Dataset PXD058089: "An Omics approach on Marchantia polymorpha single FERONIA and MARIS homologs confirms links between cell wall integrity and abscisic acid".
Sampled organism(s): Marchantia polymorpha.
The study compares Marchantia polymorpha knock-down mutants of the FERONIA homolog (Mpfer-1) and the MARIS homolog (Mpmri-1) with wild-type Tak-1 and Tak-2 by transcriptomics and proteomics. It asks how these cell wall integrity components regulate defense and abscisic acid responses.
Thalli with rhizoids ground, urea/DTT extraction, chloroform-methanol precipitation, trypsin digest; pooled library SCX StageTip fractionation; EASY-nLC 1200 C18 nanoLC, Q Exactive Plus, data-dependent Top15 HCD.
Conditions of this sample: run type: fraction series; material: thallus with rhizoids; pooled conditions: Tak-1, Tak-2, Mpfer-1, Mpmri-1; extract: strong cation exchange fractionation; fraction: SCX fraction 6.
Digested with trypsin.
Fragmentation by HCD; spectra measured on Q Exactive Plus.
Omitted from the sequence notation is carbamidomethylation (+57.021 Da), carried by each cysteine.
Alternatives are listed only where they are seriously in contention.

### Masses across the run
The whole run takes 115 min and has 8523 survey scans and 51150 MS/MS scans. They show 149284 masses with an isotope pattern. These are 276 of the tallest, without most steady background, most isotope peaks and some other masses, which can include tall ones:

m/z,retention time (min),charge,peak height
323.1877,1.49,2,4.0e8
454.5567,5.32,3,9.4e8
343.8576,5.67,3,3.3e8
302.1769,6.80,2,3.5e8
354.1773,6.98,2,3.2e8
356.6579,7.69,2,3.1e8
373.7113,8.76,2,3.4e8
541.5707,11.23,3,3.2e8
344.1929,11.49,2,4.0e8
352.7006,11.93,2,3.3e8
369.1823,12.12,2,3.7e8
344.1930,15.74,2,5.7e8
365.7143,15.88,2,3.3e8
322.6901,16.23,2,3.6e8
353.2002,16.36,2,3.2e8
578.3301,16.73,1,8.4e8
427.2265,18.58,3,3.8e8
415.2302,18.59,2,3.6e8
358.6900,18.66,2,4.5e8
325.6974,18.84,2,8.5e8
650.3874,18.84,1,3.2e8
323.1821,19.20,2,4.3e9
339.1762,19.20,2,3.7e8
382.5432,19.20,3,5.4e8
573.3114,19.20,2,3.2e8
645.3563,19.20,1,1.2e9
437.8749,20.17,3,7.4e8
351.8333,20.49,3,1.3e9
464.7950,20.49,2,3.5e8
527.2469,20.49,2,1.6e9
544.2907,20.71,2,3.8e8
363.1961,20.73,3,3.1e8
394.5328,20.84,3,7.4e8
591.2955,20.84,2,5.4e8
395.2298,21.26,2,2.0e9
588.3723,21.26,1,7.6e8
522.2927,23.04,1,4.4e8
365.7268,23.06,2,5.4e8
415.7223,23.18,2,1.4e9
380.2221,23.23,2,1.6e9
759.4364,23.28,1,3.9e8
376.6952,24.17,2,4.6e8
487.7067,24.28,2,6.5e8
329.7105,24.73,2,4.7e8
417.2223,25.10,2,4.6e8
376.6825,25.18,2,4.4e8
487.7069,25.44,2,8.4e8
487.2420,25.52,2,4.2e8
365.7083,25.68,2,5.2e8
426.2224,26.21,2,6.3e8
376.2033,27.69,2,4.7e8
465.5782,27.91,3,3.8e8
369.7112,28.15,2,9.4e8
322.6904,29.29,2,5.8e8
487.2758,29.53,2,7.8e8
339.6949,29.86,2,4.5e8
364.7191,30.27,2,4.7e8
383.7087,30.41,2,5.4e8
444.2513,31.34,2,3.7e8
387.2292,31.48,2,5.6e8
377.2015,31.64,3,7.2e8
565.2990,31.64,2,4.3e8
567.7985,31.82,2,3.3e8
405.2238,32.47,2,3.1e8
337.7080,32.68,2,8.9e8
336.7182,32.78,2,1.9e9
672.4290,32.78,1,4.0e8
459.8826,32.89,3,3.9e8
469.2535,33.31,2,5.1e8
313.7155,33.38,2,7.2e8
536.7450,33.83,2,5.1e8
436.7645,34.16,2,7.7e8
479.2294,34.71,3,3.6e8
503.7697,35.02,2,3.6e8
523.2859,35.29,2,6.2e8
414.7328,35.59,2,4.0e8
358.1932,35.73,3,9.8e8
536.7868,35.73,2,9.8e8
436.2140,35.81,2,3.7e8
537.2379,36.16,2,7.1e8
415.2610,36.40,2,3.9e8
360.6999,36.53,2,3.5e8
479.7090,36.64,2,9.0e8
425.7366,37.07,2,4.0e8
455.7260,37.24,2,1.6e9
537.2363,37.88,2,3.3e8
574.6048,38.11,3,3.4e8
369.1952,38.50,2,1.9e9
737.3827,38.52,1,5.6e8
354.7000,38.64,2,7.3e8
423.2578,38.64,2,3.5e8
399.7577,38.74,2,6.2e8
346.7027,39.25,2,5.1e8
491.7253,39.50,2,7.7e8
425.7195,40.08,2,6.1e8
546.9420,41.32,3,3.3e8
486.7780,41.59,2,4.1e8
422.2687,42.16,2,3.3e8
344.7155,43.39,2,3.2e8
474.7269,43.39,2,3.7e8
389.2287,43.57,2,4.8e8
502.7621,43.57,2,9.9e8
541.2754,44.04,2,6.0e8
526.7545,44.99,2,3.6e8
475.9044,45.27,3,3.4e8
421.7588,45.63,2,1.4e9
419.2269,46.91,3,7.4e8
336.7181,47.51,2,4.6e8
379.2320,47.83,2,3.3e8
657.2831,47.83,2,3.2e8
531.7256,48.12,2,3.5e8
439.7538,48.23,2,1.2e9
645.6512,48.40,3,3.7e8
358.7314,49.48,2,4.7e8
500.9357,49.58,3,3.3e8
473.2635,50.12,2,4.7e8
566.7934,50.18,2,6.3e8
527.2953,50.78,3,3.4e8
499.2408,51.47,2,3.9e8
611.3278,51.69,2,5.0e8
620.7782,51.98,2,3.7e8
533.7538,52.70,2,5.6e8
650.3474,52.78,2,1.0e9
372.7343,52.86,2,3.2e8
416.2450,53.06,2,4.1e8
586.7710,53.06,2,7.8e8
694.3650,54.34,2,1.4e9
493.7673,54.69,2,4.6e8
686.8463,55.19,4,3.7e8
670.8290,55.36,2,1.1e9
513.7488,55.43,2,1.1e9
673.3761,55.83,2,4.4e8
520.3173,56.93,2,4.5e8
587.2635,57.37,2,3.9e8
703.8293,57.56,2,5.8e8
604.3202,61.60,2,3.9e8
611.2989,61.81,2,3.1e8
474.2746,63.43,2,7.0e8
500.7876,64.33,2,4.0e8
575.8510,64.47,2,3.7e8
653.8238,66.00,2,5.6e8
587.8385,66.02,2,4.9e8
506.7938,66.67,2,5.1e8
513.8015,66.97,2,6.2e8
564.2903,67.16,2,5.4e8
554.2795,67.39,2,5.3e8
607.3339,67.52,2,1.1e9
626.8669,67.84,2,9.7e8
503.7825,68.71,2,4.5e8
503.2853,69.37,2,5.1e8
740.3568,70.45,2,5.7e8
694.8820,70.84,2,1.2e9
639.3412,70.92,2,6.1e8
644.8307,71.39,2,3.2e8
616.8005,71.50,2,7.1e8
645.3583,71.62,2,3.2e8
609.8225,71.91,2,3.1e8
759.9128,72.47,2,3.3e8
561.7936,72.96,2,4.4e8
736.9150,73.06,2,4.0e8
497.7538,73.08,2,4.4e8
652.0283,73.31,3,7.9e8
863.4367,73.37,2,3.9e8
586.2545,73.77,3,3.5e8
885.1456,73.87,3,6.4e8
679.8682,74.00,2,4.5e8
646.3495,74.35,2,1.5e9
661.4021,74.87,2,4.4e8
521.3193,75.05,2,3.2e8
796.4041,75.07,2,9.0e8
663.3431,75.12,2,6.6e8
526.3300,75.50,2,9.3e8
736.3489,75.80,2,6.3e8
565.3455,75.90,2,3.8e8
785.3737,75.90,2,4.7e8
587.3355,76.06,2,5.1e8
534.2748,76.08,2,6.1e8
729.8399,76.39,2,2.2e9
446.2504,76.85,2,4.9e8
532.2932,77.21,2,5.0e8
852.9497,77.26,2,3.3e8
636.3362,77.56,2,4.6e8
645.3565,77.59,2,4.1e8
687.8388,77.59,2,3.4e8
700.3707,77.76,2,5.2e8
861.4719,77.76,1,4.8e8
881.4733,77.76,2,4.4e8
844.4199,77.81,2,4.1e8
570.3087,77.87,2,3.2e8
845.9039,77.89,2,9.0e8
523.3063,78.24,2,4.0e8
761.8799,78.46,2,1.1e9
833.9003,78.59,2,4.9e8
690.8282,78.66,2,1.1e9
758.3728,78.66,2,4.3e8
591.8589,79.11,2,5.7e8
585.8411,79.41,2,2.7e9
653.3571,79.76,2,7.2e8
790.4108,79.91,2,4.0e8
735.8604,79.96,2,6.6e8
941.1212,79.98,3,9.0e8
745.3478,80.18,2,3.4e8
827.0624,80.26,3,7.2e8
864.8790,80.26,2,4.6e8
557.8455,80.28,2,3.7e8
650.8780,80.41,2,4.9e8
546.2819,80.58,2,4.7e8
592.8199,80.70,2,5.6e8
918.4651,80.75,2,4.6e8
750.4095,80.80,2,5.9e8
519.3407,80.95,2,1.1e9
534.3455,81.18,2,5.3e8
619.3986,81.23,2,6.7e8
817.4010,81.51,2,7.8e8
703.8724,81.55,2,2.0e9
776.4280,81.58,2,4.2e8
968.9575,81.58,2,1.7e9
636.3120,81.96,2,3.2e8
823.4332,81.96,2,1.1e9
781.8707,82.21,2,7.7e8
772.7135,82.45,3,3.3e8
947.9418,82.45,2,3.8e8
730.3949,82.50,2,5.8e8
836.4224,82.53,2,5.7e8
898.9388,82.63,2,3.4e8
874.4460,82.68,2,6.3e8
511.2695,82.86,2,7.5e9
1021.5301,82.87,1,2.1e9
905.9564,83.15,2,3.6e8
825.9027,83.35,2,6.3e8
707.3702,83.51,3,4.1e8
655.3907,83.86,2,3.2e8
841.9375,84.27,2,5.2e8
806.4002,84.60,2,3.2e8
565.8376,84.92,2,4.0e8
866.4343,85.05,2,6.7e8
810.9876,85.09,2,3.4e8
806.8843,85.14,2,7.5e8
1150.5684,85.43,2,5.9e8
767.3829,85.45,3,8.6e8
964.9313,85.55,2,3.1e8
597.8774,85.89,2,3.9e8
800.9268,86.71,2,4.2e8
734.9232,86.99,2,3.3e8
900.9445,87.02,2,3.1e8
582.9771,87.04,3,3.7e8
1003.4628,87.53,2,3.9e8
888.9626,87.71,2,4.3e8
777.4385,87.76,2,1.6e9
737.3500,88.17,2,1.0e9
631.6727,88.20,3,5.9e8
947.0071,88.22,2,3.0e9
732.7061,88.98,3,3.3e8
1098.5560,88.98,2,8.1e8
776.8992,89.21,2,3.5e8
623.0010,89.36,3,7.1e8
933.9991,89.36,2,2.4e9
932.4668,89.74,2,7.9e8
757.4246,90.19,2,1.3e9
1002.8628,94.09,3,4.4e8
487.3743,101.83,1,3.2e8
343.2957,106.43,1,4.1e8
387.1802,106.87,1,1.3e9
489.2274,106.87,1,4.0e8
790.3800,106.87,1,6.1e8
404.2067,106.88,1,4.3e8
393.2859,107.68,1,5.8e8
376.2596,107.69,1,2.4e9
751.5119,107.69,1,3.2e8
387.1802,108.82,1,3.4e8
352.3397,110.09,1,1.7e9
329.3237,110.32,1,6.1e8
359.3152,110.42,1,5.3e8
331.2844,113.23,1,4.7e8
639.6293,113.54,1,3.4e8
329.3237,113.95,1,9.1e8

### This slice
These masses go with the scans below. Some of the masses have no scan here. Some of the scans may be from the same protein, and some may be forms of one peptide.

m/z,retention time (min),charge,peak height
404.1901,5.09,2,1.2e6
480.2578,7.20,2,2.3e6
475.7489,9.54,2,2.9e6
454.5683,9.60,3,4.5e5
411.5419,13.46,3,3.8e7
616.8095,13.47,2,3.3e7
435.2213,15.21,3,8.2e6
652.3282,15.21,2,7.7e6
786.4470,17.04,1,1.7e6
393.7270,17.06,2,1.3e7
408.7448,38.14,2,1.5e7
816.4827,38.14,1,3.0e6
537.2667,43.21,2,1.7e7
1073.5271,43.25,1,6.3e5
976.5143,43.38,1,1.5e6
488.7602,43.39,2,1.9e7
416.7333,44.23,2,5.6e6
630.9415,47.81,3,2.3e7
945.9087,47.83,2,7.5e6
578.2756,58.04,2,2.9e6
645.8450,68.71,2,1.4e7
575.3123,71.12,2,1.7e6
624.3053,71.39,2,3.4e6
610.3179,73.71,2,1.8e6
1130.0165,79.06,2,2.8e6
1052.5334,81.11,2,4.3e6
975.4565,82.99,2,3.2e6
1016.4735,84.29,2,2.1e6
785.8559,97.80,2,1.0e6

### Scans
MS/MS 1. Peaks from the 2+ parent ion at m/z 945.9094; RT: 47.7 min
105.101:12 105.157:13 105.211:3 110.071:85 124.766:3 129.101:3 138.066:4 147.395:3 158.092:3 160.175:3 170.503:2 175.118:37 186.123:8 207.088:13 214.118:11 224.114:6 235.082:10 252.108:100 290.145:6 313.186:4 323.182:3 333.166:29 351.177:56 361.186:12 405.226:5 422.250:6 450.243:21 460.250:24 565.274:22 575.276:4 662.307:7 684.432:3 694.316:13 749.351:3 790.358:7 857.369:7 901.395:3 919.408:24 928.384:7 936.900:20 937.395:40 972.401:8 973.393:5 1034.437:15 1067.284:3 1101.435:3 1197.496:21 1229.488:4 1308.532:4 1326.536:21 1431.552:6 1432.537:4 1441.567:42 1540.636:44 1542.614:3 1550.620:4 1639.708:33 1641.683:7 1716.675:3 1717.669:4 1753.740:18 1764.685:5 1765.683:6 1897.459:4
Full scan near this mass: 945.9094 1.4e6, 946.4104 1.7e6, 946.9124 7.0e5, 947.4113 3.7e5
Matches:
#1 HNVVDEYDEQSDVADR (prob. 0.99)
Protein: Thioredoxin domain-containing protein (AXG93_2018s1500, A0A176WEC6)
Fragment assignments:
m/z 110.071: imm(H)
m/z 158.092: y1-17
m/z 175.118: y1
m/z 186.123: internal NV-28
m/z 214.118: internal NV
m/z 224.114: a2
m/z 235.082: b2-17
m/z 252.108: b2
m/z 290.145: y2
m/z 313.186: internal NVV
m/z 323.182: a3
m/z 333.166: b3-18
m/z 351.177: b3
m/z 361.186: y3
m/z 422.250: a4
m/z 450.243: b4
m/z 460.250: y4
m/z 565.274: b5
m/z 575.276: y5
m/z 662.307: y6
m/z 694.316: b6
m/z 790.358: y7
m/z 857.369: b7
m/z 901.395: y8-18
m/z 919.408: y8
m/z 936.900: p-18(2+)
m/z 937.395: p-17(2+)
m/z 972.401: b8
m/z 1034.437: y9
m/z 1101.435: b9
m/z 1197.496: y10
m/z 1229.488: b10
m/z 1308.532: y11-18
m/z 1326.536: y11
m/z 1431.552: b12
m/z 1441.567: y12
m/z 1540.636: y13
m/z 1639.708: y14
m/z 1716.675: b15
m/z 1717.669: b15 iso1
m/z 1753.740: y15

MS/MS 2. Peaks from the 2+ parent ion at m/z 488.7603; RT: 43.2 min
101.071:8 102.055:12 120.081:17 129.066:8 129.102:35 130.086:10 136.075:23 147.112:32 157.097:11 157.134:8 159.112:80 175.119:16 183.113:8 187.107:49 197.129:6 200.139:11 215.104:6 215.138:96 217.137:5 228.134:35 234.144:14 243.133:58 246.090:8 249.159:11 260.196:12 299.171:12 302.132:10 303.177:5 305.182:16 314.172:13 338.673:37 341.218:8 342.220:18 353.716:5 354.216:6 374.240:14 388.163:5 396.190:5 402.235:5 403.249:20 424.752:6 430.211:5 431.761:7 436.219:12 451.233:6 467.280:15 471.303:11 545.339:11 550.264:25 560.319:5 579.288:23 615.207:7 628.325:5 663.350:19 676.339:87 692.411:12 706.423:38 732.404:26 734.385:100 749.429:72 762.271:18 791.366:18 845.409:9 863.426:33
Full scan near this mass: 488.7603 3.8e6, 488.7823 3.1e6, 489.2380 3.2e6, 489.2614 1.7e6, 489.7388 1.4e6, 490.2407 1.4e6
Matches:
#1 LEAINMASK (prob. 0.99)
Protein: ATP synthase epsilon chain, chloroplastic (atpE, P06285)
Fragment assignments:
m/z 102.055: imm(E)
m/z 129.102: y1-18
m/z 130.086: y1-17
m/z 147.112: y1
m/z 215.138: a2
m/z 234.144: y2
m/z 243.133: b2
m/z 299.171: internal AIN
m/z 305.182: y3
m/z 314.172: b3
m/z 430.211: internal AINM
m/z 436.219: y4
m/z 550.264: y5
m/z 663.350: y6
m/z 734.385: y7
m/z 845.409: y8-18
m/z 863.426: y8

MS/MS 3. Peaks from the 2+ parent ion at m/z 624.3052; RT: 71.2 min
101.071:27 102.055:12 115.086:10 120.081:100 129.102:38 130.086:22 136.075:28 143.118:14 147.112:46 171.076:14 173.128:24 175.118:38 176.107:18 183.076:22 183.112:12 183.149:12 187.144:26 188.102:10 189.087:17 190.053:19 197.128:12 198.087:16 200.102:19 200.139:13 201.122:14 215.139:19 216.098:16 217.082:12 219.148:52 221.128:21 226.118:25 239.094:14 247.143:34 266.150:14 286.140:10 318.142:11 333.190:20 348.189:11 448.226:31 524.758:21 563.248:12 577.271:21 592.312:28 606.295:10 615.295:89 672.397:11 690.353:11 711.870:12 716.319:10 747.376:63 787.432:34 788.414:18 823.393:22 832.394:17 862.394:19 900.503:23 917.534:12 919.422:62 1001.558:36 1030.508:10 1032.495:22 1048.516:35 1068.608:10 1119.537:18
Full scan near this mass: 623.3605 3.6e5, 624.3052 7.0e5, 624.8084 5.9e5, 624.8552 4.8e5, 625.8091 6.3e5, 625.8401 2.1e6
Matches:
#1 QSLGDGLESWR (prob. 0.99)
Protein: Uncharacterized protein (Mp_1g18110, A0AAF6ARF9)
Fragment assignments:
m/z 101.071: a1
m/z 102.055: imm(E)
m/z 175.118: y1
m/z 188.102: a2
m/z 198.087: b2-18
m/z 216.098: b2
m/z 286.140: internal LGD
m/z 448.226: y3
m/z 577.271: y4
m/z 615.295: p-18(2+)
m/z 690.353: y5
m/z 747.376: y6
m/z 862.394: y7
m/z 919.422: y8
m/z 1032.495: y9
m/z 1119.537: y10

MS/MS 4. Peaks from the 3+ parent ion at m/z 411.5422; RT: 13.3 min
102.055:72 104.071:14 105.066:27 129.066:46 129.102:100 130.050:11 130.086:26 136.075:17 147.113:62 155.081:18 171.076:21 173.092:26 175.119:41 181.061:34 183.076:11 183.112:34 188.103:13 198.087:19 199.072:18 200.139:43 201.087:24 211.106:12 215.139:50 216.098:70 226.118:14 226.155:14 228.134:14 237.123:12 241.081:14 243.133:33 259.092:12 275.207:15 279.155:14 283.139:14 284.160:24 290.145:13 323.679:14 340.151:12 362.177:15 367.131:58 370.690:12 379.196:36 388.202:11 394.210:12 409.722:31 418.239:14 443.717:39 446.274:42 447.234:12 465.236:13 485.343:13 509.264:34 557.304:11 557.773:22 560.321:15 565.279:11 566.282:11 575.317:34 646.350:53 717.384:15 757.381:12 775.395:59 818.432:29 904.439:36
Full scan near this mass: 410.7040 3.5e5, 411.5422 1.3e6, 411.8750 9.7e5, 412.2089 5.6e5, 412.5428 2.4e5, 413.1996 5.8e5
Matches:
#1 TNLEEAEGNKK (prob. 0.99)
Protein: ATP synthase epsilon chain, chloroplastic (atpE, P06285)
Fragment assignments:
m/z 102.055: imm(E)
m/z 129.102: y1-18
m/z 130.086: y1-17
m/z 147.113: y1
m/z 188.103: a2
m/z 198.087: b2-18
m/z 199.072: b2-17
m/z 216.098: b2
m/z 275.207: y2
m/z 279.155: y5-18(2+)
m/z 323.679: y6(2+)
m/z 379.196: y7-18(2+)
m/z 388.202: y7(2+)
m/z 443.717: y8-18(2+)
m/z 446.274: y4
m/z 509.264: y9(2+)
m/z 557.304: y5-18
m/z 557.773: y10-17(2+)
m/z 566.282: y10(2+)
m/z 575.317: y5
m/z 646.350: y6
m/z 757.381: y7-18
m/z 775.395: y7
m/z 904.439: y8

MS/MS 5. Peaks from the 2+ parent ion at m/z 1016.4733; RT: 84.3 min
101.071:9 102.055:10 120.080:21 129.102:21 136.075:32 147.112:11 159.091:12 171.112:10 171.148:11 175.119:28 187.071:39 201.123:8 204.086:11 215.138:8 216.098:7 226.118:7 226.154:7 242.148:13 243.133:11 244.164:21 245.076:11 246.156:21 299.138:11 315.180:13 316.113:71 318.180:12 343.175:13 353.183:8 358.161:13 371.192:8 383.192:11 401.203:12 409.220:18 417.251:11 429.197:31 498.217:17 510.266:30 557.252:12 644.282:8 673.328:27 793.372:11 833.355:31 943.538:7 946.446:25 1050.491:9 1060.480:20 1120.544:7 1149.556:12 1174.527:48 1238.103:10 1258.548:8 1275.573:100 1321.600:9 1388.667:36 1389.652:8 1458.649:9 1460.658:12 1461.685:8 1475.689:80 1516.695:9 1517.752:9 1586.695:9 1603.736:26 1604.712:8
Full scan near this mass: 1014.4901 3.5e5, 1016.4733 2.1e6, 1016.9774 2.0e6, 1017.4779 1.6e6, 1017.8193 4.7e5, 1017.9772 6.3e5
Matches:
#1 ADELQSLTNNLCYTYAR (prob. 0.99)
Protein: Uncharacterized protein (Mp_1g18110, A0AAF6ARF9)
Fragment assignments:
m/z 101.071: imm(Q)
m/z 102.055: imm(E)
m/z 136.075: imm(Y)
m/z 175.119: y1
m/z 187.071: b2
m/z 201.123: internal SL
m/z 215.138: internal LT
m/z 216.098: internal QS
m/z 242.148: internal LQ
m/z 243.133: internal EL
m/z 245.076: internal DE
m/z 246.156: y2
m/z 316.113: b3
m/z 353.183: internal ELQ-18
m/z 358.161: internal DEL
m/z 371.192: internal ELQ
m/z 401.203: a4
m/z 409.220: y3
m/z 429.197: b4
m/z 510.266: y4
m/z 557.252: b5
m/z 644.282: b6
m/z 673.328: y5
m/z 793.372: y13-18(2+)
m/z 833.355: y6
m/z 946.446: y7
m/z 1060.480: y8
m/z 1174.527: y9
m/z 1258.548: y10-17
m/z 1275.573: y10
m/z 1388.667: y11
m/z 1458.649: y12-17
m/z 1475.689: y12
m/z 1603.736: y13

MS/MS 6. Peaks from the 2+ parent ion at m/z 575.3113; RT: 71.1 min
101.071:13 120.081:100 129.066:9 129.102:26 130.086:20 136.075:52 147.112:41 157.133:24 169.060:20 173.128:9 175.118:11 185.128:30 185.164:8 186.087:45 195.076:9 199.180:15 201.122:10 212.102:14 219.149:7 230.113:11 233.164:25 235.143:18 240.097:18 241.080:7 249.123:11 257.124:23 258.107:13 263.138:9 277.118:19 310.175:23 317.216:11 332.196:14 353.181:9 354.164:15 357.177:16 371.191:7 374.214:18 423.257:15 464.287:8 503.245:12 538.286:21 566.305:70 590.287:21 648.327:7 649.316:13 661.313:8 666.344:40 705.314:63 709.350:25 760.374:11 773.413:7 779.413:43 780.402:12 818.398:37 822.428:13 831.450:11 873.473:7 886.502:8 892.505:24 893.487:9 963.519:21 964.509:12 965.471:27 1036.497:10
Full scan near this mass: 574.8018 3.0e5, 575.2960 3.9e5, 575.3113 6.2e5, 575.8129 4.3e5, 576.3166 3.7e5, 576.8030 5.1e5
Matches:
#1 QELIQDLYK (prob. 0.99)
Protein: Uncharacterized protein (Mp_1g18110, A0AAF6ARF9)
Fragment assignments:
m/z 101.071: a1
m/z 129.102: y1-18
m/z 130.086: y1-17
m/z 136.075: imm(Y)
m/z 147.112: y1
m/z 230.113: a2
m/z 240.097: b2-18
m/z 241.080: b2-17
m/z 258.107: b2
m/z 310.175: y2
m/z 353.181: b3-18
m/z 354.164: b3-17
m/z 357.177: internal IQD
m/z 371.191: b3
m/z 423.257: y3
m/z 538.286: y4
m/z 566.305: p-18(2+)
m/z 648.327: y5-18
m/z 649.316: y5-17
m/z 666.344: y5
m/z 709.350: b6-18
m/z 822.428: b7-18
m/z 892.505: y7

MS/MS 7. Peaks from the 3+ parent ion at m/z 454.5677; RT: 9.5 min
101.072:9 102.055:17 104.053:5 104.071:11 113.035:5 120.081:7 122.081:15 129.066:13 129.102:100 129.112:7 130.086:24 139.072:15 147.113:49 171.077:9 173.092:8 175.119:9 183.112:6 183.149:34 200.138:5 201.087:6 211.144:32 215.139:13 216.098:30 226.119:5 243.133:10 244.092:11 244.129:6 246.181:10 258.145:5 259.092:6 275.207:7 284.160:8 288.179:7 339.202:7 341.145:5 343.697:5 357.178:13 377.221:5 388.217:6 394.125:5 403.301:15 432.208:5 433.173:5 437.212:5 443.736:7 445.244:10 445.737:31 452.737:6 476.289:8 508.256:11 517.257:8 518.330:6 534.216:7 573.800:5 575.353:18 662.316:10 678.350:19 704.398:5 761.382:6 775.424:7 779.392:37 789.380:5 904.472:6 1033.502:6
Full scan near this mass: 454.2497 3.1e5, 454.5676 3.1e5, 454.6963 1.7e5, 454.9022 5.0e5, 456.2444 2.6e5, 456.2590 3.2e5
Against scan 4, this peptide measures about 129.08 Da heavier. The peaks in common include scan 4's b2, y1 and y2. Shifted by that mass, divided by the ion's charge: scan 4's y4 to 575.353 (y5 here), y5 to 704.398 (y6 here), y6 to 775.424 (y7 here), y6(2+) to 388.217 (y7(2+) here), y7 to 904.472 (y8 here).
Matches:
#1 TNLEEAEGN[Deamidated]KKK (prob. 0.99)
Protein: ATP synthase epsilon chain, chloroplastic (atpE, P06285)
Fragment assignments:
m/z 102.055: imm(E)
m/z 129.102: y1-18
m/z 130.086: y1-17
m/z 147.113: y1
m/z 216.098: b2
m/z 275.207: y2
m/z 288.179: y5(2+)
m/z 343.697: y6-18(2+)
m/z 357.178: internal NLE
m/z 388.217: y7(2+)
m/z 403.301: y3
m/z 443.736: y8-18(2+)
m/z 452.737: y8(2+)
m/z 508.256: y9-18(2+)
m/z 517.257: y9(2+)
m/z 518.330: y4
m/z 573.800: y10(2+)
m/z 575.353: y5
m/z 704.398: y6
m/z 775.424: y7
m/z 904.472: y8
m/z 1033.502: y9

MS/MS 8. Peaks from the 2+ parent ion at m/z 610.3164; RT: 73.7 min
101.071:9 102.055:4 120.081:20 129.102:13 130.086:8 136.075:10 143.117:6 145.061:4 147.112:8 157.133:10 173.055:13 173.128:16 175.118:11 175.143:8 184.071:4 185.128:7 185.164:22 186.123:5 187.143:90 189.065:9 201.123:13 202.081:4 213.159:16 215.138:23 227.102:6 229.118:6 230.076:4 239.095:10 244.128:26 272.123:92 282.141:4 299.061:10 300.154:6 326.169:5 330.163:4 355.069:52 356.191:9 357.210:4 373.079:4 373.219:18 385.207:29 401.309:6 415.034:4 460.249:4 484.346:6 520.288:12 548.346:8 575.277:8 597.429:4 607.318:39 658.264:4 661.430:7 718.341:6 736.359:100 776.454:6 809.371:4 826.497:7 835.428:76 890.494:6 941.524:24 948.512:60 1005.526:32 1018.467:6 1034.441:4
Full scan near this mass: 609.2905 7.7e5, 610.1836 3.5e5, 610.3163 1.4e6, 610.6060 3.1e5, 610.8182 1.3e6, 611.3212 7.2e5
Matches:
#1 DGVLVESFPTR (prob. 0.90)
Protein: Thioredoxin domain-containing protein (AXG93_2018s1500, A0A176WEC6)
Fragment assignments:
m/z 102.055: imm(E)
m/z 120.081: imm(F)
m/z 145.061: a2
m/z 173.055: b2
m/z 175.118: y1
m/z 185.164: internal VL-28
m/z 201.123: internal VE-28
m/z 213.159: internal VL
m/z 229.118: internal VE
m/z 244.128: a3
m/z 272.123: b3
m/z 356.191: y3-17
m/z 357.210: a4
m/z 373.219: y3
m/z 385.207: b4
m/z 520.288: y4
m/z 607.318: y5
m/z 736.359: y6
m/z 835.428: y7
m/z 948.512: y8

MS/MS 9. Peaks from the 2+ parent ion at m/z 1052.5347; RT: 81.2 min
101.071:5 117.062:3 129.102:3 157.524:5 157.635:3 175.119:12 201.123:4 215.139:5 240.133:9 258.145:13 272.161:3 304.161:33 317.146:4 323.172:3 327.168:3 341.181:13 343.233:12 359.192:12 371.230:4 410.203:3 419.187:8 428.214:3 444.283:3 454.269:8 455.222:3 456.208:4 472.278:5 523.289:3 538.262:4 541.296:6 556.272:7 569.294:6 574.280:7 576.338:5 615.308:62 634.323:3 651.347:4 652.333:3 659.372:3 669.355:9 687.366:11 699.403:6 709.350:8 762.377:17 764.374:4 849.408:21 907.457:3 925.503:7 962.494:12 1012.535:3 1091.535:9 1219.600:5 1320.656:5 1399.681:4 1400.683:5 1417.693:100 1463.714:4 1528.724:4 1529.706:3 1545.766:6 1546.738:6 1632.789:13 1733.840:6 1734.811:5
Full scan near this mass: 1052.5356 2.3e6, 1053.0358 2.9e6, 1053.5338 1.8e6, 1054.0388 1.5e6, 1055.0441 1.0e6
Matches:
#1 ISGLTSQPTQELSFPVDER (prob. 0.99)
Protein: Uncharacterized protein (Mp_1g18110, A0AAF6ARF9)
Fragment assignments:
m/z 101.071: imm(Q)
m/z 175.119: y1
m/z 201.123: b2
m/z 215.139: internal LT
m/z 240.133: b3-18
m/z 258.145: b3
m/z 272.161: internal GLT
m/z 304.161: y2
m/z 317.146: internal TSQ
m/z 327.168: internal QPT
m/z 343.233: a4
m/z 359.192: internal SGLT
m/z 371.230: b4
m/z 419.187: y3
m/z 444.283: a5
m/z 454.269: b5-18
m/z 455.222: internal QPTQ
m/z 456.208: internal PTQE
m/z 472.278: b5
m/z 541.296: b6-18
m/z 569.294: internal PTQEL
m/z 615.308: y5
m/z 659.372: a7
m/z 669.355: b7-18
m/z 687.366: b7
m/z 709.350: y12(2+)
m/z 762.377: y6
m/z 764.374: y13-18(2+)
m/z 849.408: y7
m/z 962.494: y8
m/z 1091.535: y9
m/z 1219.600: y10
m/z 1399.681: y12-18
m/z 1400.683: y12-18 iso1
m/z 1417.693: y12
m/z 1528.724: y13-17
m/z 1632.789: y14
m/z 1733.840: y15

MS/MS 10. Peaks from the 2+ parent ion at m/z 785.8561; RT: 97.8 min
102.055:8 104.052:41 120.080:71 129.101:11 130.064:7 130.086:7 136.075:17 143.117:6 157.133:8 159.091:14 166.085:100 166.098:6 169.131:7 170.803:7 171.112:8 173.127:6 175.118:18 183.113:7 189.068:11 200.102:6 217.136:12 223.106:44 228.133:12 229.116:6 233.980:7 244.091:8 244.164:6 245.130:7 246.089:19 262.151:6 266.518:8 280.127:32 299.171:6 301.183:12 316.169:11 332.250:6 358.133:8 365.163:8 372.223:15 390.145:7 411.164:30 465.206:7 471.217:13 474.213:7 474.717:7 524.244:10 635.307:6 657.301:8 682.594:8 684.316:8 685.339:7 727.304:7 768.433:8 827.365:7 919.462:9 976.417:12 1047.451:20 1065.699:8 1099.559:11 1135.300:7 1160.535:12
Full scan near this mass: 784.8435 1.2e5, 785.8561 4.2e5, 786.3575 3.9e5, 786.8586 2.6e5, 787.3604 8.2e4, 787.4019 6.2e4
Matches:
#1 LNDQWSTMALMGGF (prob. 0.99)
Protein: ATP synthase epsilon chain, chloroplastic (atpE, P06285)
Fragment assignments:
m/z 104.052: imm(M)
m/z 120.080: imm(F)
m/z 159.091: imm(W)
m/z 166.085: y1
m/z 189.068: internal MG
m/z 217.136: internal LM-28
m/z 223.106: y2
m/z 228.133: b2
m/z 244.091: internal DQ
m/z 245.130: internal LM
m/z 246.089: internal MGG
m/z 280.127: y3
m/z 316.169: internal MAL
m/z 358.133: internal NDQ
m/z 411.164: y4
m/z 471.217: b4
m/z 524.244: y5
m/z 657.301: b5
m/z 727.304: b6-17
m/z 827.365: y8
m/z 976.417: b8
m/z 1047.451: b9
m/z 1160.535: b10

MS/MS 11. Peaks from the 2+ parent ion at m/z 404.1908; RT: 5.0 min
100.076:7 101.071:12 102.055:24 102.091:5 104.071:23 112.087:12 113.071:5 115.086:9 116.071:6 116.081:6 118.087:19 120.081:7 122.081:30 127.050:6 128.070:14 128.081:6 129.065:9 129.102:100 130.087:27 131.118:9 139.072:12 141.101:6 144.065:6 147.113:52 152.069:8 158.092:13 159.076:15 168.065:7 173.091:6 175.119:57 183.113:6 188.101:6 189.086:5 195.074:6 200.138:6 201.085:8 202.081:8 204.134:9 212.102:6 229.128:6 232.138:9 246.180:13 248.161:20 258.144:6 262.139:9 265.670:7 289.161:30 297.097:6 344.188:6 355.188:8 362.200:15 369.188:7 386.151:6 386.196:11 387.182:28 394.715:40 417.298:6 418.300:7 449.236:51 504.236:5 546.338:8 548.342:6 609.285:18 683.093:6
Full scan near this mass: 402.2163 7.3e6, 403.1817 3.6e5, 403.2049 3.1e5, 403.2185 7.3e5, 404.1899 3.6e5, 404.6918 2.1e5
Matches: no confident match

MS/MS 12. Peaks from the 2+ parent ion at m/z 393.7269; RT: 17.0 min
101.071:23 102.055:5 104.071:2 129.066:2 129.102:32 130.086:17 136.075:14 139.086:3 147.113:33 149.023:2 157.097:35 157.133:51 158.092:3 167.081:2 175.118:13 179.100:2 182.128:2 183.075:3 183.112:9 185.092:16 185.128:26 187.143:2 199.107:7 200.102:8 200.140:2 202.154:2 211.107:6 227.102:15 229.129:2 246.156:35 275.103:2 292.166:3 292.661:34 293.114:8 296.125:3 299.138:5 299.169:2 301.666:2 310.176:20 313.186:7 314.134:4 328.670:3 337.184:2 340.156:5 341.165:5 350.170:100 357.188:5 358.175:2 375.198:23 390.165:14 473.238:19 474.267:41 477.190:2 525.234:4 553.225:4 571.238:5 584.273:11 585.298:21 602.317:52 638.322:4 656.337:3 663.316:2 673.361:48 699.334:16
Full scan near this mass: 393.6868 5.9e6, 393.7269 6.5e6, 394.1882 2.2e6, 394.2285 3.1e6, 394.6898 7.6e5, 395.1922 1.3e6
Matches:
#1 LAQVEAR (prob. 0.99)
Protein: Uncharacterized protein (Mp_1g18110, A0AAF6ARF9)
Fragment assignments:
m/z 101.071: imm(Q)
m/z 102.055: imm(E)
m/z 157.133: a2
m/z 158.092: y1-17
m/z 175.118: y1
m/z 185.128: b2
m/z 200.102: internal AQ
m/z 229.129: y2-17
m/z 246.156: y2
m/z 292.661: y5-18(2+)
m/z 299.169: internal AQV
m/z 301.666: y5(2+)
m/z 313.186: b3
m/z 328.670: y6-17(2+)
m/z 337.184: y6(2+)
m/z 357.188: y3-18
m/z 358.175: y3-17
m/z 375.198: y3
m/z 474.267: y4
m/z 585.298: y5-17
m/z 656.337: y6-17
m/z 673.361: y6

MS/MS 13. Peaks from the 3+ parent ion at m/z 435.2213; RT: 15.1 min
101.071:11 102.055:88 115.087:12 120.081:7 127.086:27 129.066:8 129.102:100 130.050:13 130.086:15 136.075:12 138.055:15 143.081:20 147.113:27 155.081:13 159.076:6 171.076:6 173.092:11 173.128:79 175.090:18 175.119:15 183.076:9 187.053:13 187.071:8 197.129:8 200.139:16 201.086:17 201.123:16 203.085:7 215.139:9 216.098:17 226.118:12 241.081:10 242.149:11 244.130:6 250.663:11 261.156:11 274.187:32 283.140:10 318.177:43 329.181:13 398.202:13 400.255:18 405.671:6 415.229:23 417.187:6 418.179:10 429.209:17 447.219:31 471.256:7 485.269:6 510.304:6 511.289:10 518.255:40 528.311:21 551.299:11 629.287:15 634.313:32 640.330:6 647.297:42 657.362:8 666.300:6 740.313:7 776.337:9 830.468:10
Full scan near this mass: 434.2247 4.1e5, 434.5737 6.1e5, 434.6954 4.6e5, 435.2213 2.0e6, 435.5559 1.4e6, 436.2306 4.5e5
Matches:
#1 AKTNLEEAEGNK (prob. 0.99)
Protein: ATP synthase epsilon chain, chloroplastic (atpE, P06285)
Fragment assignments:
m/z 102.055: imm(E)
m/z 129.102: y1-18
m/z 130.086: y1-17
m/z 147.113: y1
m/z 200.139: b2
m/z 244.130: y2-17
m/z 261.156: y2
m/z 318.177: y3
m/z 329.181: b6(2+)
m/z 398.202: b4-17
m/z 415.229: b4
m/z 429.209: y4-18
m/z 447.219: y4
m/z 510.304: b5-18
m/z 511.289: b5-17
m/z 518.255: y5
m/z 528.311: b5
m/z 629.287: y6-18
m/z 640.330: b6-17
m/z 647.297: y6
m/z 657.362: b6
m/z 776.337: y7

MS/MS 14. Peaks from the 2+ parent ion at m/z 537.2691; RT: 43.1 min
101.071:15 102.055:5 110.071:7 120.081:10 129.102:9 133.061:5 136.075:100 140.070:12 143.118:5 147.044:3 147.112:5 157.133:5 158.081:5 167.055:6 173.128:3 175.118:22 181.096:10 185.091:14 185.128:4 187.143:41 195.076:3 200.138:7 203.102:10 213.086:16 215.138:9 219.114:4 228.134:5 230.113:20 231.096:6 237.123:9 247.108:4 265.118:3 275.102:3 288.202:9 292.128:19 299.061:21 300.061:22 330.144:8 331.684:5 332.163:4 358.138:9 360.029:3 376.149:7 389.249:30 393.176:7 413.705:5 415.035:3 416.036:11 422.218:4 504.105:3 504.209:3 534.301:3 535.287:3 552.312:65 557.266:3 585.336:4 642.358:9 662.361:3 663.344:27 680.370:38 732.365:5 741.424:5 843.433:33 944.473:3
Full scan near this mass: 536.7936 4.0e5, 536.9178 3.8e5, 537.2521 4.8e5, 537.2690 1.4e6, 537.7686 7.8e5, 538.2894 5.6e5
Matches:
#1 ETYQYTIR (prob. 0.99)
Protein: Uncharacterized protein (Mp_1g18110, A0AAF6ARF9)
Fragment assignments:
m/z 101.071: imm(Q)
m/z 102.055: a1
m/z 136.075: imm(Y)
m/z 175.118: y1
m/z 187.143: internal TI-28
m/z 203.102: a2
m/z 213.086: b2-18
m/z 215.138: internal TI
m/z 231.096: b2
m/z 237.123: internal TY-28
m/z 247.108: internal TY-18
m/z 265.118: internal TY
m/z 288.202: y2
m/z 292.128: internal YQ
m/z 331.684: y5-18(2+)
m/z 376.149: b3-18
m/z 389.249: y3
m/z 393.176: internal TYQ
m/z 413.705: y6-17(2+)
m/z 422.218: y6(2+)
m/z 504.209: b4-18
m/z 534.301: y4-18
m/z 535.287: y4-17
m/z 552.312: y4
m/z 662.361: y5-18
m/z 663.344: y5-17
m/z 680.370: y5
m/z 843.433: y6
m/z 944.473: y7

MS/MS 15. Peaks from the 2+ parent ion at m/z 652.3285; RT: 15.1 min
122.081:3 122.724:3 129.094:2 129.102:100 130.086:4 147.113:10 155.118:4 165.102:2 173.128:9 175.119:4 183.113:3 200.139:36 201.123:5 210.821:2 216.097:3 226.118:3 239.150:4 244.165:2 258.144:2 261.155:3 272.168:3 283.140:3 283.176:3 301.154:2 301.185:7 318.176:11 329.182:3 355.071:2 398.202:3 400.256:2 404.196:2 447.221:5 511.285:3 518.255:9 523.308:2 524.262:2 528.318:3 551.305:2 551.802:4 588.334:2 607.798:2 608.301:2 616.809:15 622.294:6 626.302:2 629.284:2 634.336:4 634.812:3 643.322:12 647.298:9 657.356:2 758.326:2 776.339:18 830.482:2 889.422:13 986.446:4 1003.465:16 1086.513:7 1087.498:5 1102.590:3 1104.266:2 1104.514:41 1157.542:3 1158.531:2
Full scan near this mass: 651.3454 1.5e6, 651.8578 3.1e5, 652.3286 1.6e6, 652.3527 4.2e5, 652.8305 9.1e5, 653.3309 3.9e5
The same neutral mass as scan 13, in a different charge state and at about the same time. Shared peaks include that scan's b6(2+), y1, y2, y3, y4, y5, y6 and y7.
Matches:
#1 AKTNLEEAEGNK (prob. 0.99)
Protein: ATP synthase epsilon chain, chloroplastic (atpE, P06285)
Fragment assignments:
m/z 129.102: y1-18
m/z 130.086: y1-17
m/z 147.113: y1
m/z 183.113: b2-17
m/z 200.139: b2
m/z 216.097: internal TN
m/z 261.155: y2
m/z 283.176: b3-18
m/z 301.154: y3-17
m/z 301.185: b3
m/z 318.176: y3
m/z 329.182: b6(2+)
m/z 398.202: b4-17
m/z 447.221: y4
m/z 511.285: b5-17
m/z 518.255: y5
m/z 528.318: b5
m/z 607.798: y11-18(2+)
m/z 608.301: y11-17(2+)
m/z 616.809: y11(2+)
m/z 629.284: y6-18
m/z 643.322: p-18(2+)
m/z 647.298: y6
m/z 657.356: b6
m/z 758.326: y7-18
m/z 776.339: y7
m/z 889.422: y8
m/z 986.446: y9-17
m/z 1003.465: y9
m/z 1086.513: y10-18
m/z 1087.498: y10-17
m/z 1104.514: y10
m/z 1157.542: b11

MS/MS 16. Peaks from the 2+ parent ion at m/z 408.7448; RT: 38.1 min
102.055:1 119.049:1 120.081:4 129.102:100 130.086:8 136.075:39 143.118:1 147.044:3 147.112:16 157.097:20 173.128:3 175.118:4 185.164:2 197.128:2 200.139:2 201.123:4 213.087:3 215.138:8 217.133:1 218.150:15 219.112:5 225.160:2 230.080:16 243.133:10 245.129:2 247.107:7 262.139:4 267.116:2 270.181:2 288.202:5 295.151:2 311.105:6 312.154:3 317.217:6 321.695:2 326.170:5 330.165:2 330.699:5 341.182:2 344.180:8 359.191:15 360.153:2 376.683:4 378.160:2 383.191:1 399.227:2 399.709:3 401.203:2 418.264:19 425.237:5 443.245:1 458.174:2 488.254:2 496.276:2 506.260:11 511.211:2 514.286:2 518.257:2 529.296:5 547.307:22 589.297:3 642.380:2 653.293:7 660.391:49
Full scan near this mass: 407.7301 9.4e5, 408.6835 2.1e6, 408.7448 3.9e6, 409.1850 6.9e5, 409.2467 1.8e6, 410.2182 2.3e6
Matches:
#1 GVLETVAK (prob. 0.95)
Protein: Uncharacterized protein (Mp_1g18110, A0AAF6ARF9)
Fragment assignments:
m/z 102.055: imm(E)
m/z 129.102: a2
m/z 130.086: y1-17
m/z 147.112: y1
m/z 157.097: b2
m/z 200.139: y2-18
m/z 201.123: y2-17
m/z 215.138: internal LE-28
m/z 218.150: y2
m/z 243.133: internal LE
m/z 270.181: b3
m/z 312.154: internal ETV-18
m/z 317.217: y3
m/z 321.695: y6-18(2+)
m/z 326.170: internal LET-18
m/z 330.165: internal ETV
m/z 330.699: y6(2+)
m/z 344.180: internal LET
m/z 399.227: b4
m/z 401.203: internal ETVA
m/z 418.264: y4
m/z 529.296: y5-18
m/z 547.307: y5
m/z 642.380: y6-18
m/z 660.391: y6

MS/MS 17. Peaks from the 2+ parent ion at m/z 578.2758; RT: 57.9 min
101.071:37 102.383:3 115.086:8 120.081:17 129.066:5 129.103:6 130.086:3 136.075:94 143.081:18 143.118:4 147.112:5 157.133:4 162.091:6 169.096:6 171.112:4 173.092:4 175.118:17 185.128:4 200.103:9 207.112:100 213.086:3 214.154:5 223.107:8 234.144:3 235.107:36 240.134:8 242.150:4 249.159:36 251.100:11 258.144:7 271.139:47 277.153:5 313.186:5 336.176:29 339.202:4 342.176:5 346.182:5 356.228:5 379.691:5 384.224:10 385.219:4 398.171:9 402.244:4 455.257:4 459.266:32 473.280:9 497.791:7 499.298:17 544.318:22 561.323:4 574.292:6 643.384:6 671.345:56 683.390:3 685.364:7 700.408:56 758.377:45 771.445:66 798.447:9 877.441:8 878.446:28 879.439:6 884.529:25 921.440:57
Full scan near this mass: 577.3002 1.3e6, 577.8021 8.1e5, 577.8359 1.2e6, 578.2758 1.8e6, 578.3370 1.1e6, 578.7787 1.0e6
Matches:
#1 SFYSPDLGNR (prob. 0.99)
Protein: Uncharacterized protein (Mp_1g18110, A0AAF6ARF9)
Fragment assignments:
m/z 120.081: imm(F)
m/z 136.075: imm(Y)
m/z 143.118: internal LG-28
m/z 171.112: internal LG
m/z 175.118: y1
m/z 207.112: a2
m/z 213.086: internal PD
m/z 223.107: internal YS-28
m/z 235.107: b2
m/z 251.100: internal YS
m/z 336.176: y6(2+)
m/z 346.182: y3
m/z 379.691: y7(2+)
m/z 398.171: b3
m/z 459.266: y4
m/z 574.292: y5
m/z 671.345: y6
m/z 758.377: y7
m/z 921.440: y8
Further peaks fit a co-eluting peptide: AAQIAGVAANLR (2+), giving b2 143.081, b3 271.139, b4 384.224, y3 402.244, b5 455.257, y4 473.280, y5 544.318, y6 643.384, y7 700.408, y8 771.445, y9 884.529

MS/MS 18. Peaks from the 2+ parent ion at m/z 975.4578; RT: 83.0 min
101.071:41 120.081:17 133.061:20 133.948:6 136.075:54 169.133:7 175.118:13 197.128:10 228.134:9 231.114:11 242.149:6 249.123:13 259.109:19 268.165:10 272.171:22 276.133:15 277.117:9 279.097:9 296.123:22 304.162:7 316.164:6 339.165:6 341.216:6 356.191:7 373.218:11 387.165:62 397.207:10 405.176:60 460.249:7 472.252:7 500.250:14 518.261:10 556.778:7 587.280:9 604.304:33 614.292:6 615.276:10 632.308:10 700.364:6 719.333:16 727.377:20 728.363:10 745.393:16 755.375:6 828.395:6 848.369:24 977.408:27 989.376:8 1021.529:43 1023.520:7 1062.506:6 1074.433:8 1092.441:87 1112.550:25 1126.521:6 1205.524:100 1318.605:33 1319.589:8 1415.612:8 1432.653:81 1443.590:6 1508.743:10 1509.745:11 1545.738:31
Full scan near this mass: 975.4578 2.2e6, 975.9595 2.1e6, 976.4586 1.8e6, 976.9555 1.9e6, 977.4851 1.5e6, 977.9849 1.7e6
Matches:
#1 EFQINLLDEEDGSSTPR (prob. 0.99)
Protein: Uncharacterized protein (Mp_1g18110, A0AAF6ARF9)
Fragment assignments:
m/z 101.071: imm(Q)
m/z 120.081: imm(F)
m/z 175.118: y1
m/z 228.134: internal IN
m/z 242.149: internal QI
m/z 249.123: a2
m/z 259.109: b2-18
m/z 272.171: y2
m/z 276.133: internal FQ
m/z 277.117: b2
m/z 341.216: internal INL
m/z 356.191: y3-17
m/z 373.218: y3
m/z 387.165: b3-18
m/z 405.176: b3
m/z 460.249: y4
m/z 500.250: b4-18
m/z 518.261: b4
m/z 587.280: y6-17
m/z 604.304: y6
m/z 614.292: b5-18
m/z 615.276: b5-17
m/z 632.308: b5
m/z 719.333: y7
m/z 727.377: b6-18
m/z 728.363: b6-17
m/z 745.393: b6
m/z 828.395: y15-18(2+)
m/z 848.369: y8
m/z 977.408: y9
m/z 1074.433: y10-18
m/z 1092.441: y10
m/z 1205.524: y11
m/z 1318.605: y12
m/z 1415.612: y13-17
m/z 1432.653: y13
m/z 1545.738: y14

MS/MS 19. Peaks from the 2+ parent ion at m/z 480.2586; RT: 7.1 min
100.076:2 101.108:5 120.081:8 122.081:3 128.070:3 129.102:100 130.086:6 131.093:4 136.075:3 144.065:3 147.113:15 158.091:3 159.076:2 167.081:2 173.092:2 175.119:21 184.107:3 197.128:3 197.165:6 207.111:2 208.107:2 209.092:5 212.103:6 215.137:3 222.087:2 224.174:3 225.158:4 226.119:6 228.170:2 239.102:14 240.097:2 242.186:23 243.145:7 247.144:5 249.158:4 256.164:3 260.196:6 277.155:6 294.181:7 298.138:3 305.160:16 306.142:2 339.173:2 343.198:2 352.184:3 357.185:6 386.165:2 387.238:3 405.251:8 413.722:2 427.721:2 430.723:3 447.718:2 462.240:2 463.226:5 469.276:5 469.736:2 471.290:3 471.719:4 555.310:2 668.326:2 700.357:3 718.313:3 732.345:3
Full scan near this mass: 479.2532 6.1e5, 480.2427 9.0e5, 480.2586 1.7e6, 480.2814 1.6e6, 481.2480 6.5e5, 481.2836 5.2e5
Matches: no peptide assigned

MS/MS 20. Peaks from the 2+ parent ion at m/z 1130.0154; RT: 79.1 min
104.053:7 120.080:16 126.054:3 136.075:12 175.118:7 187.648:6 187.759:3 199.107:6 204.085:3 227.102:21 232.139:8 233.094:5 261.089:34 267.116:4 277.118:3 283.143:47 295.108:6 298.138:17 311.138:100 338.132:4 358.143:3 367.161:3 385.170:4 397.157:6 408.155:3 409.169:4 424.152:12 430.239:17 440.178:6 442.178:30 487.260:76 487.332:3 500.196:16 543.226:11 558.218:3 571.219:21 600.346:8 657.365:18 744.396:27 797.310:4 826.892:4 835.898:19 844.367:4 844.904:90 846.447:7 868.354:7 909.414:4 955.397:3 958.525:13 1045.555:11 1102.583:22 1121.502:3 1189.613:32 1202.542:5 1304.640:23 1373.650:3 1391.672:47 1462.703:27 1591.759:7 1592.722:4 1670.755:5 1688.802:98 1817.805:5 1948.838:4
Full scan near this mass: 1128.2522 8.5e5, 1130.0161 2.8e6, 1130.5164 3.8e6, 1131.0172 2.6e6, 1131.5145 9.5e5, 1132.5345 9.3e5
Matches:
#1 FYMEPEASDSGSLTSGIGPTGR (prob. 0.99)
Protein: Uncharacterized protein (Mp_1g18110, A0AAF6ARF9)
Fragment assignments:
m/z 104.053: imm(M)
m/z 120.080: imm(F)
m/z 136.075: imm(Y)
m/z 175.118: y1
m/z 199.107: internal PT
m/z 227.102: internal EP
m/z 232.139: y2
m/z 233.094: internal ME-28
m/z 261.089: internal ME
m/z 267.116: internal YM-28
m/z 283.143: a2
m/z 295.108: internal YM
m/z 298.138: internal PEA
m/z 311.138: b2
m/z 358.143: internal MEP
m/z 385.170: internal PEAS
m/z 424.152: internal YME
m/z 430.239: y4
m/z 442.178: b3
m/z 487.260: y5
m/z 500.196: internal PEASD
m/z 543.226: a4
m/z 571.219: b4
m/z 600.346: y6
m/z 657.365: y7
m/z 744.396: y8
m/z 797.310: b6
m/z 835.898: y18-18(2+)
m/z 844.904: y18(2+)
m/z 868.354: b7
m/z 958.525: y10
m/z 1045.555: y11
m/z 1102.583: y12
m/z 1121.502: p-17(2+)
m/z 1189.613: y13
m/z 1304.640: y14
m/z 1373.650: y15-18
m/z 1391.672: y15
m/z 1462.703: y16
m/z 1591.759: y17
m/z 1688.802: y18

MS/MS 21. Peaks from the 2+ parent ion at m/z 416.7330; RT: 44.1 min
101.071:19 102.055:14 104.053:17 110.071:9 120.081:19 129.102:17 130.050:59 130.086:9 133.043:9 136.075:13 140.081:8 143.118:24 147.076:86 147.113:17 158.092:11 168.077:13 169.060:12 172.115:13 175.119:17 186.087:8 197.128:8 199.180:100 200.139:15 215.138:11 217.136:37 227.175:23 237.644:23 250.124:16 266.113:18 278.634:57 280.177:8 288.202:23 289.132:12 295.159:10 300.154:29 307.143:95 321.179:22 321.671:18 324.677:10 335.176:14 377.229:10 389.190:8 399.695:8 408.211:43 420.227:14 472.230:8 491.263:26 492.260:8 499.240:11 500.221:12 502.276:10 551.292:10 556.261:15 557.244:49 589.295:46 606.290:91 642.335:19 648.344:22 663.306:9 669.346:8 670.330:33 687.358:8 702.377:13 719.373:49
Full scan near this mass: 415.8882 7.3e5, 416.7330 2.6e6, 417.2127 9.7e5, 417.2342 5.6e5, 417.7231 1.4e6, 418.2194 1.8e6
Matches:
#1 ILDAICK (prob. 0.80)
#2 LLDALCK (prob. 0.15)
Protein: Thioredoxin domain-containing protein (AXG93_2018s1500, A0A176WEC6)
Fragment assignments, assuming the first:
m/z 129.102: y1-18
m/z 130.086: y1-17
m/z 133.043: imm(C(cam))
m/z 147.113: y1
m/z 199.180: a2
m/z 227.175: b2
m/z 289.132: y2-18
m/z 300.154: internal LDA
m/z 307.143: y2
m/z 420.227: y3
m/z 491.263: y4
m/z 606.290: y5
m/z 719.373: y6

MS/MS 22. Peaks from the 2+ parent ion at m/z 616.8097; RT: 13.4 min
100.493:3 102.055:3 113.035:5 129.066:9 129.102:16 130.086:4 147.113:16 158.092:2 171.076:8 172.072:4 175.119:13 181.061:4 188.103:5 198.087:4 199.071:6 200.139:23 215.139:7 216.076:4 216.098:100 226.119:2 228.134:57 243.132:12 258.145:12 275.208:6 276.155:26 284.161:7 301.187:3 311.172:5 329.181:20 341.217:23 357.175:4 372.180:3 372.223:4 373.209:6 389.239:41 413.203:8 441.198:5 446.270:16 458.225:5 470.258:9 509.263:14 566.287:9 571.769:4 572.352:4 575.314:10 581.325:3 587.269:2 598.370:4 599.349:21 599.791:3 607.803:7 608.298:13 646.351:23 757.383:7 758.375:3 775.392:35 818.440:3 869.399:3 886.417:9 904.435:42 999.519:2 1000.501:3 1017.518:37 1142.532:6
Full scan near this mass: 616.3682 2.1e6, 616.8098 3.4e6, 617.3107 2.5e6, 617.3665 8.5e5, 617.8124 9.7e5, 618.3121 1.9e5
Same neutral mass as scan 4, in a different charge state and at about the same time. Shared peaks include that scan's y2, y4, y5, y6, y7, y8, y9(2+) and y10(2+).
Matches:
#1 TNLEEAEGNKK (prob. 0.99)
Protein: ATP synthase epsilon chain, chloroplastic (atpE, P06285)
Fragment assignments:
m/z 102.055: imm(E)
m/z 129.102: y1-18
m/z 130.086: y1-17
m/z 147.113: y1
m/z 172.072: internal GN
m/z 188.103: a2
m/z 198.087: b2-18
m/z 199.071: b2-17
m/z 200.139: internal NL-28
m/z 215.139: internal LE-28
m/z 216.098: b2
m/z 228.134: internal NL
m/z 243.132: internal LE
m/z 275.208: y2
m/z 301.187: a3
m/z 311.172: b3-18
m/z 329.181: b3
m/z 357.175: internal NLE
m/z 372.223: y3-17
m/z 441.198: b4-17
m/z 446.270: y4
m/z 458.225: b4
m/z 509.263: y9(2+)
m/z 566.287: y10(2+)
m/z 575.314: y5
m/z 587.269: b5
m/z 607.803: p-18(2+)
m/z 608.298: p-17(2+)
m/z 646.351: y6
m/z 757.383: y7-18
m/z 775.392: y7
m/z 886.417: y8-18
m/z 904.435: y8
m/z 1000.501: y9-17
m/z 1017.518: y9

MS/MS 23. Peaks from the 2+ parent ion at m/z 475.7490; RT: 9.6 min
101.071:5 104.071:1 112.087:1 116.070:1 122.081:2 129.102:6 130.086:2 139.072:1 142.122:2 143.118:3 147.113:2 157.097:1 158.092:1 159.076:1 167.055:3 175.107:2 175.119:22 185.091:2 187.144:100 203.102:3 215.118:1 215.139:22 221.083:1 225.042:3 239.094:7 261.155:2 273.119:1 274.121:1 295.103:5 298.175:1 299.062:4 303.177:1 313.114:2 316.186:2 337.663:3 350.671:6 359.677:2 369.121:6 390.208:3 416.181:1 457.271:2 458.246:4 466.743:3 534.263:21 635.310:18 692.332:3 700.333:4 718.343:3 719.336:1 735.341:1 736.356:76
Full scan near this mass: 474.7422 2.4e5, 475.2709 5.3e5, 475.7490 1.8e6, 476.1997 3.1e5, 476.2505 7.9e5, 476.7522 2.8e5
Matches:
#1 TITTGSSGAR (prob. 0.99)
Protein: Uncharacterized protein (Mp_1g18110, A0AAF6ARF9)
Fragment assignments:
m/z 112.087: imm(R-17)
m/z 158.092: y1-17
m/z 159.076: internal TG
m/z 175.107: internal TT-28
m/z 175.119: y1
m/z 185.091: internal TT-18
m/z 187.144: a2
m/z 203.102: internal TT
m/z 215.139: b2
m/z 298.175: b3-18
m/z 303.177: y3
m/z 316.186: b3
m/z 359.677: y8-18(2+)
m/z 390.208: y4
m/z 466.743: p-18(2+)
m/z 534.263: y6
m/z 635.310: y7
m/z 718.343: y8-18
m/z 719.336: y8-17
m/z 736.356: y8

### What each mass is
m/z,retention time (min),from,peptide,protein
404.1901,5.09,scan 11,not assigned,-
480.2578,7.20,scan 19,not assigned,-
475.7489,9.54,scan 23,TITTGSSGAR,Uncharacterized protein (A0AAF6ARF9)
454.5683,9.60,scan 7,TNLEEAEGN[Deamidated]KKK,atpE
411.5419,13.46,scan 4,TNLEEAEGNKK,atpE
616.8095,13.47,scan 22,TNLEEAEGNKK,atpE
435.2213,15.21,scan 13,AKTNLEEAEGNK,atpE
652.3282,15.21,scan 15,AKTNLEEAEGNK,atpE
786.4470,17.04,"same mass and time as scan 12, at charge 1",LAQVEAR,Uncharacterized protein (A0AAF6ARF9)
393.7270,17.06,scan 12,LAQVEAR,Uncharacterized protein (A0AAF6ARF9)
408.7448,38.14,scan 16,GVLETVAK,Uncharacterized protein (A0AAF6ARF9)
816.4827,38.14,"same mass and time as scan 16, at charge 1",GVLETVAK,Uncharacterized protein (A0AAF6ARF9)
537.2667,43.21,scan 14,ETYQYTIR,Uncharacterized protein (A0AAF6ARF9)
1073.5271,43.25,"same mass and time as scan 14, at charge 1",ETYQYTIR,Uncharacterized protein (A0AAF6ARF9)
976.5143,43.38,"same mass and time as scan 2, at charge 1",LEAINMASK,atpE
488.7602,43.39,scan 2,LEAINMASK,atpE
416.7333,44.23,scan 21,ILDAICK (I or L uncertain),Thioredoxin domain-containing protein (A0A176WEC6)
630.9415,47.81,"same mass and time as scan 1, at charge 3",HNVVDEYDEQSDVADR,Thioredoxin domain-containing protein (A0A176WEC6)
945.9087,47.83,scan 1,HNVVDEYDEQSDVADR,Thioredoxin domain-containing protein (A0A176WEC6)
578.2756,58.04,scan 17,SFYSPDLGNR,Uncharacterized protein (A0AAF6ARF9)
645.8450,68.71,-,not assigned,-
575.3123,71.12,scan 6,QELIQDLYK,Uncharacterized protein (A0AAF6ARF9)
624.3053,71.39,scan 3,QSLGDGLESWR,Uncharacterized protein (A0AAF6ARF9)
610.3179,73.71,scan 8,DGVLVESFPTR,Thioredoxin domain-containing protein (A0A176WEC6)
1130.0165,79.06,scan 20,FYMEPEASDSGSLTSGIGPTGR,Uncharacterized protein (A0AAF6ARF9)
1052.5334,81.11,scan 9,ISGLTSQPTQELSFPVDER,Uncharacterized protein (A0AAF6ARF9)
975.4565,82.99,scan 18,EFQINLLDEEDGSSTPR,Uncharacterized protein (A0AAF6ARF9)
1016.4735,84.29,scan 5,ADELQSLTNNLCYTYAR,Uncharacterized protein (A0AAF6ARF9)
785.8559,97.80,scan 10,LNDQWSTMALMGGF,atpE

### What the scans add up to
- Scans 1, 8 and 21: 3 peptides of Thioredoxin domain-containing protein (AXG93_2018s1500, A0A176WEC6). These scans cover residues 333-348, 362-372 and 377-383 of its 397 residues.
- Scans 2, 4, 7, 10, 13, 15 and 22: 5 peptides of ATP synthase epsilon chain, chloroplastic (atpE, P06285). These scans cover residues 52-65, 98-111 and 126-134 of its 135 residues.
- Scans 3, 5, 6, 9, 12, 14, 16, 17, 18, 20 and 23: 11 peptides of Uncharacterized protein (Mp_1g18110, A0AAF6ARF9). These scans cover residues 325-341, 398-418, 495-513, 525-532, 616-622, 671-678, 857-865, 1012-1028 and 1051-1082 of its 1109 residues.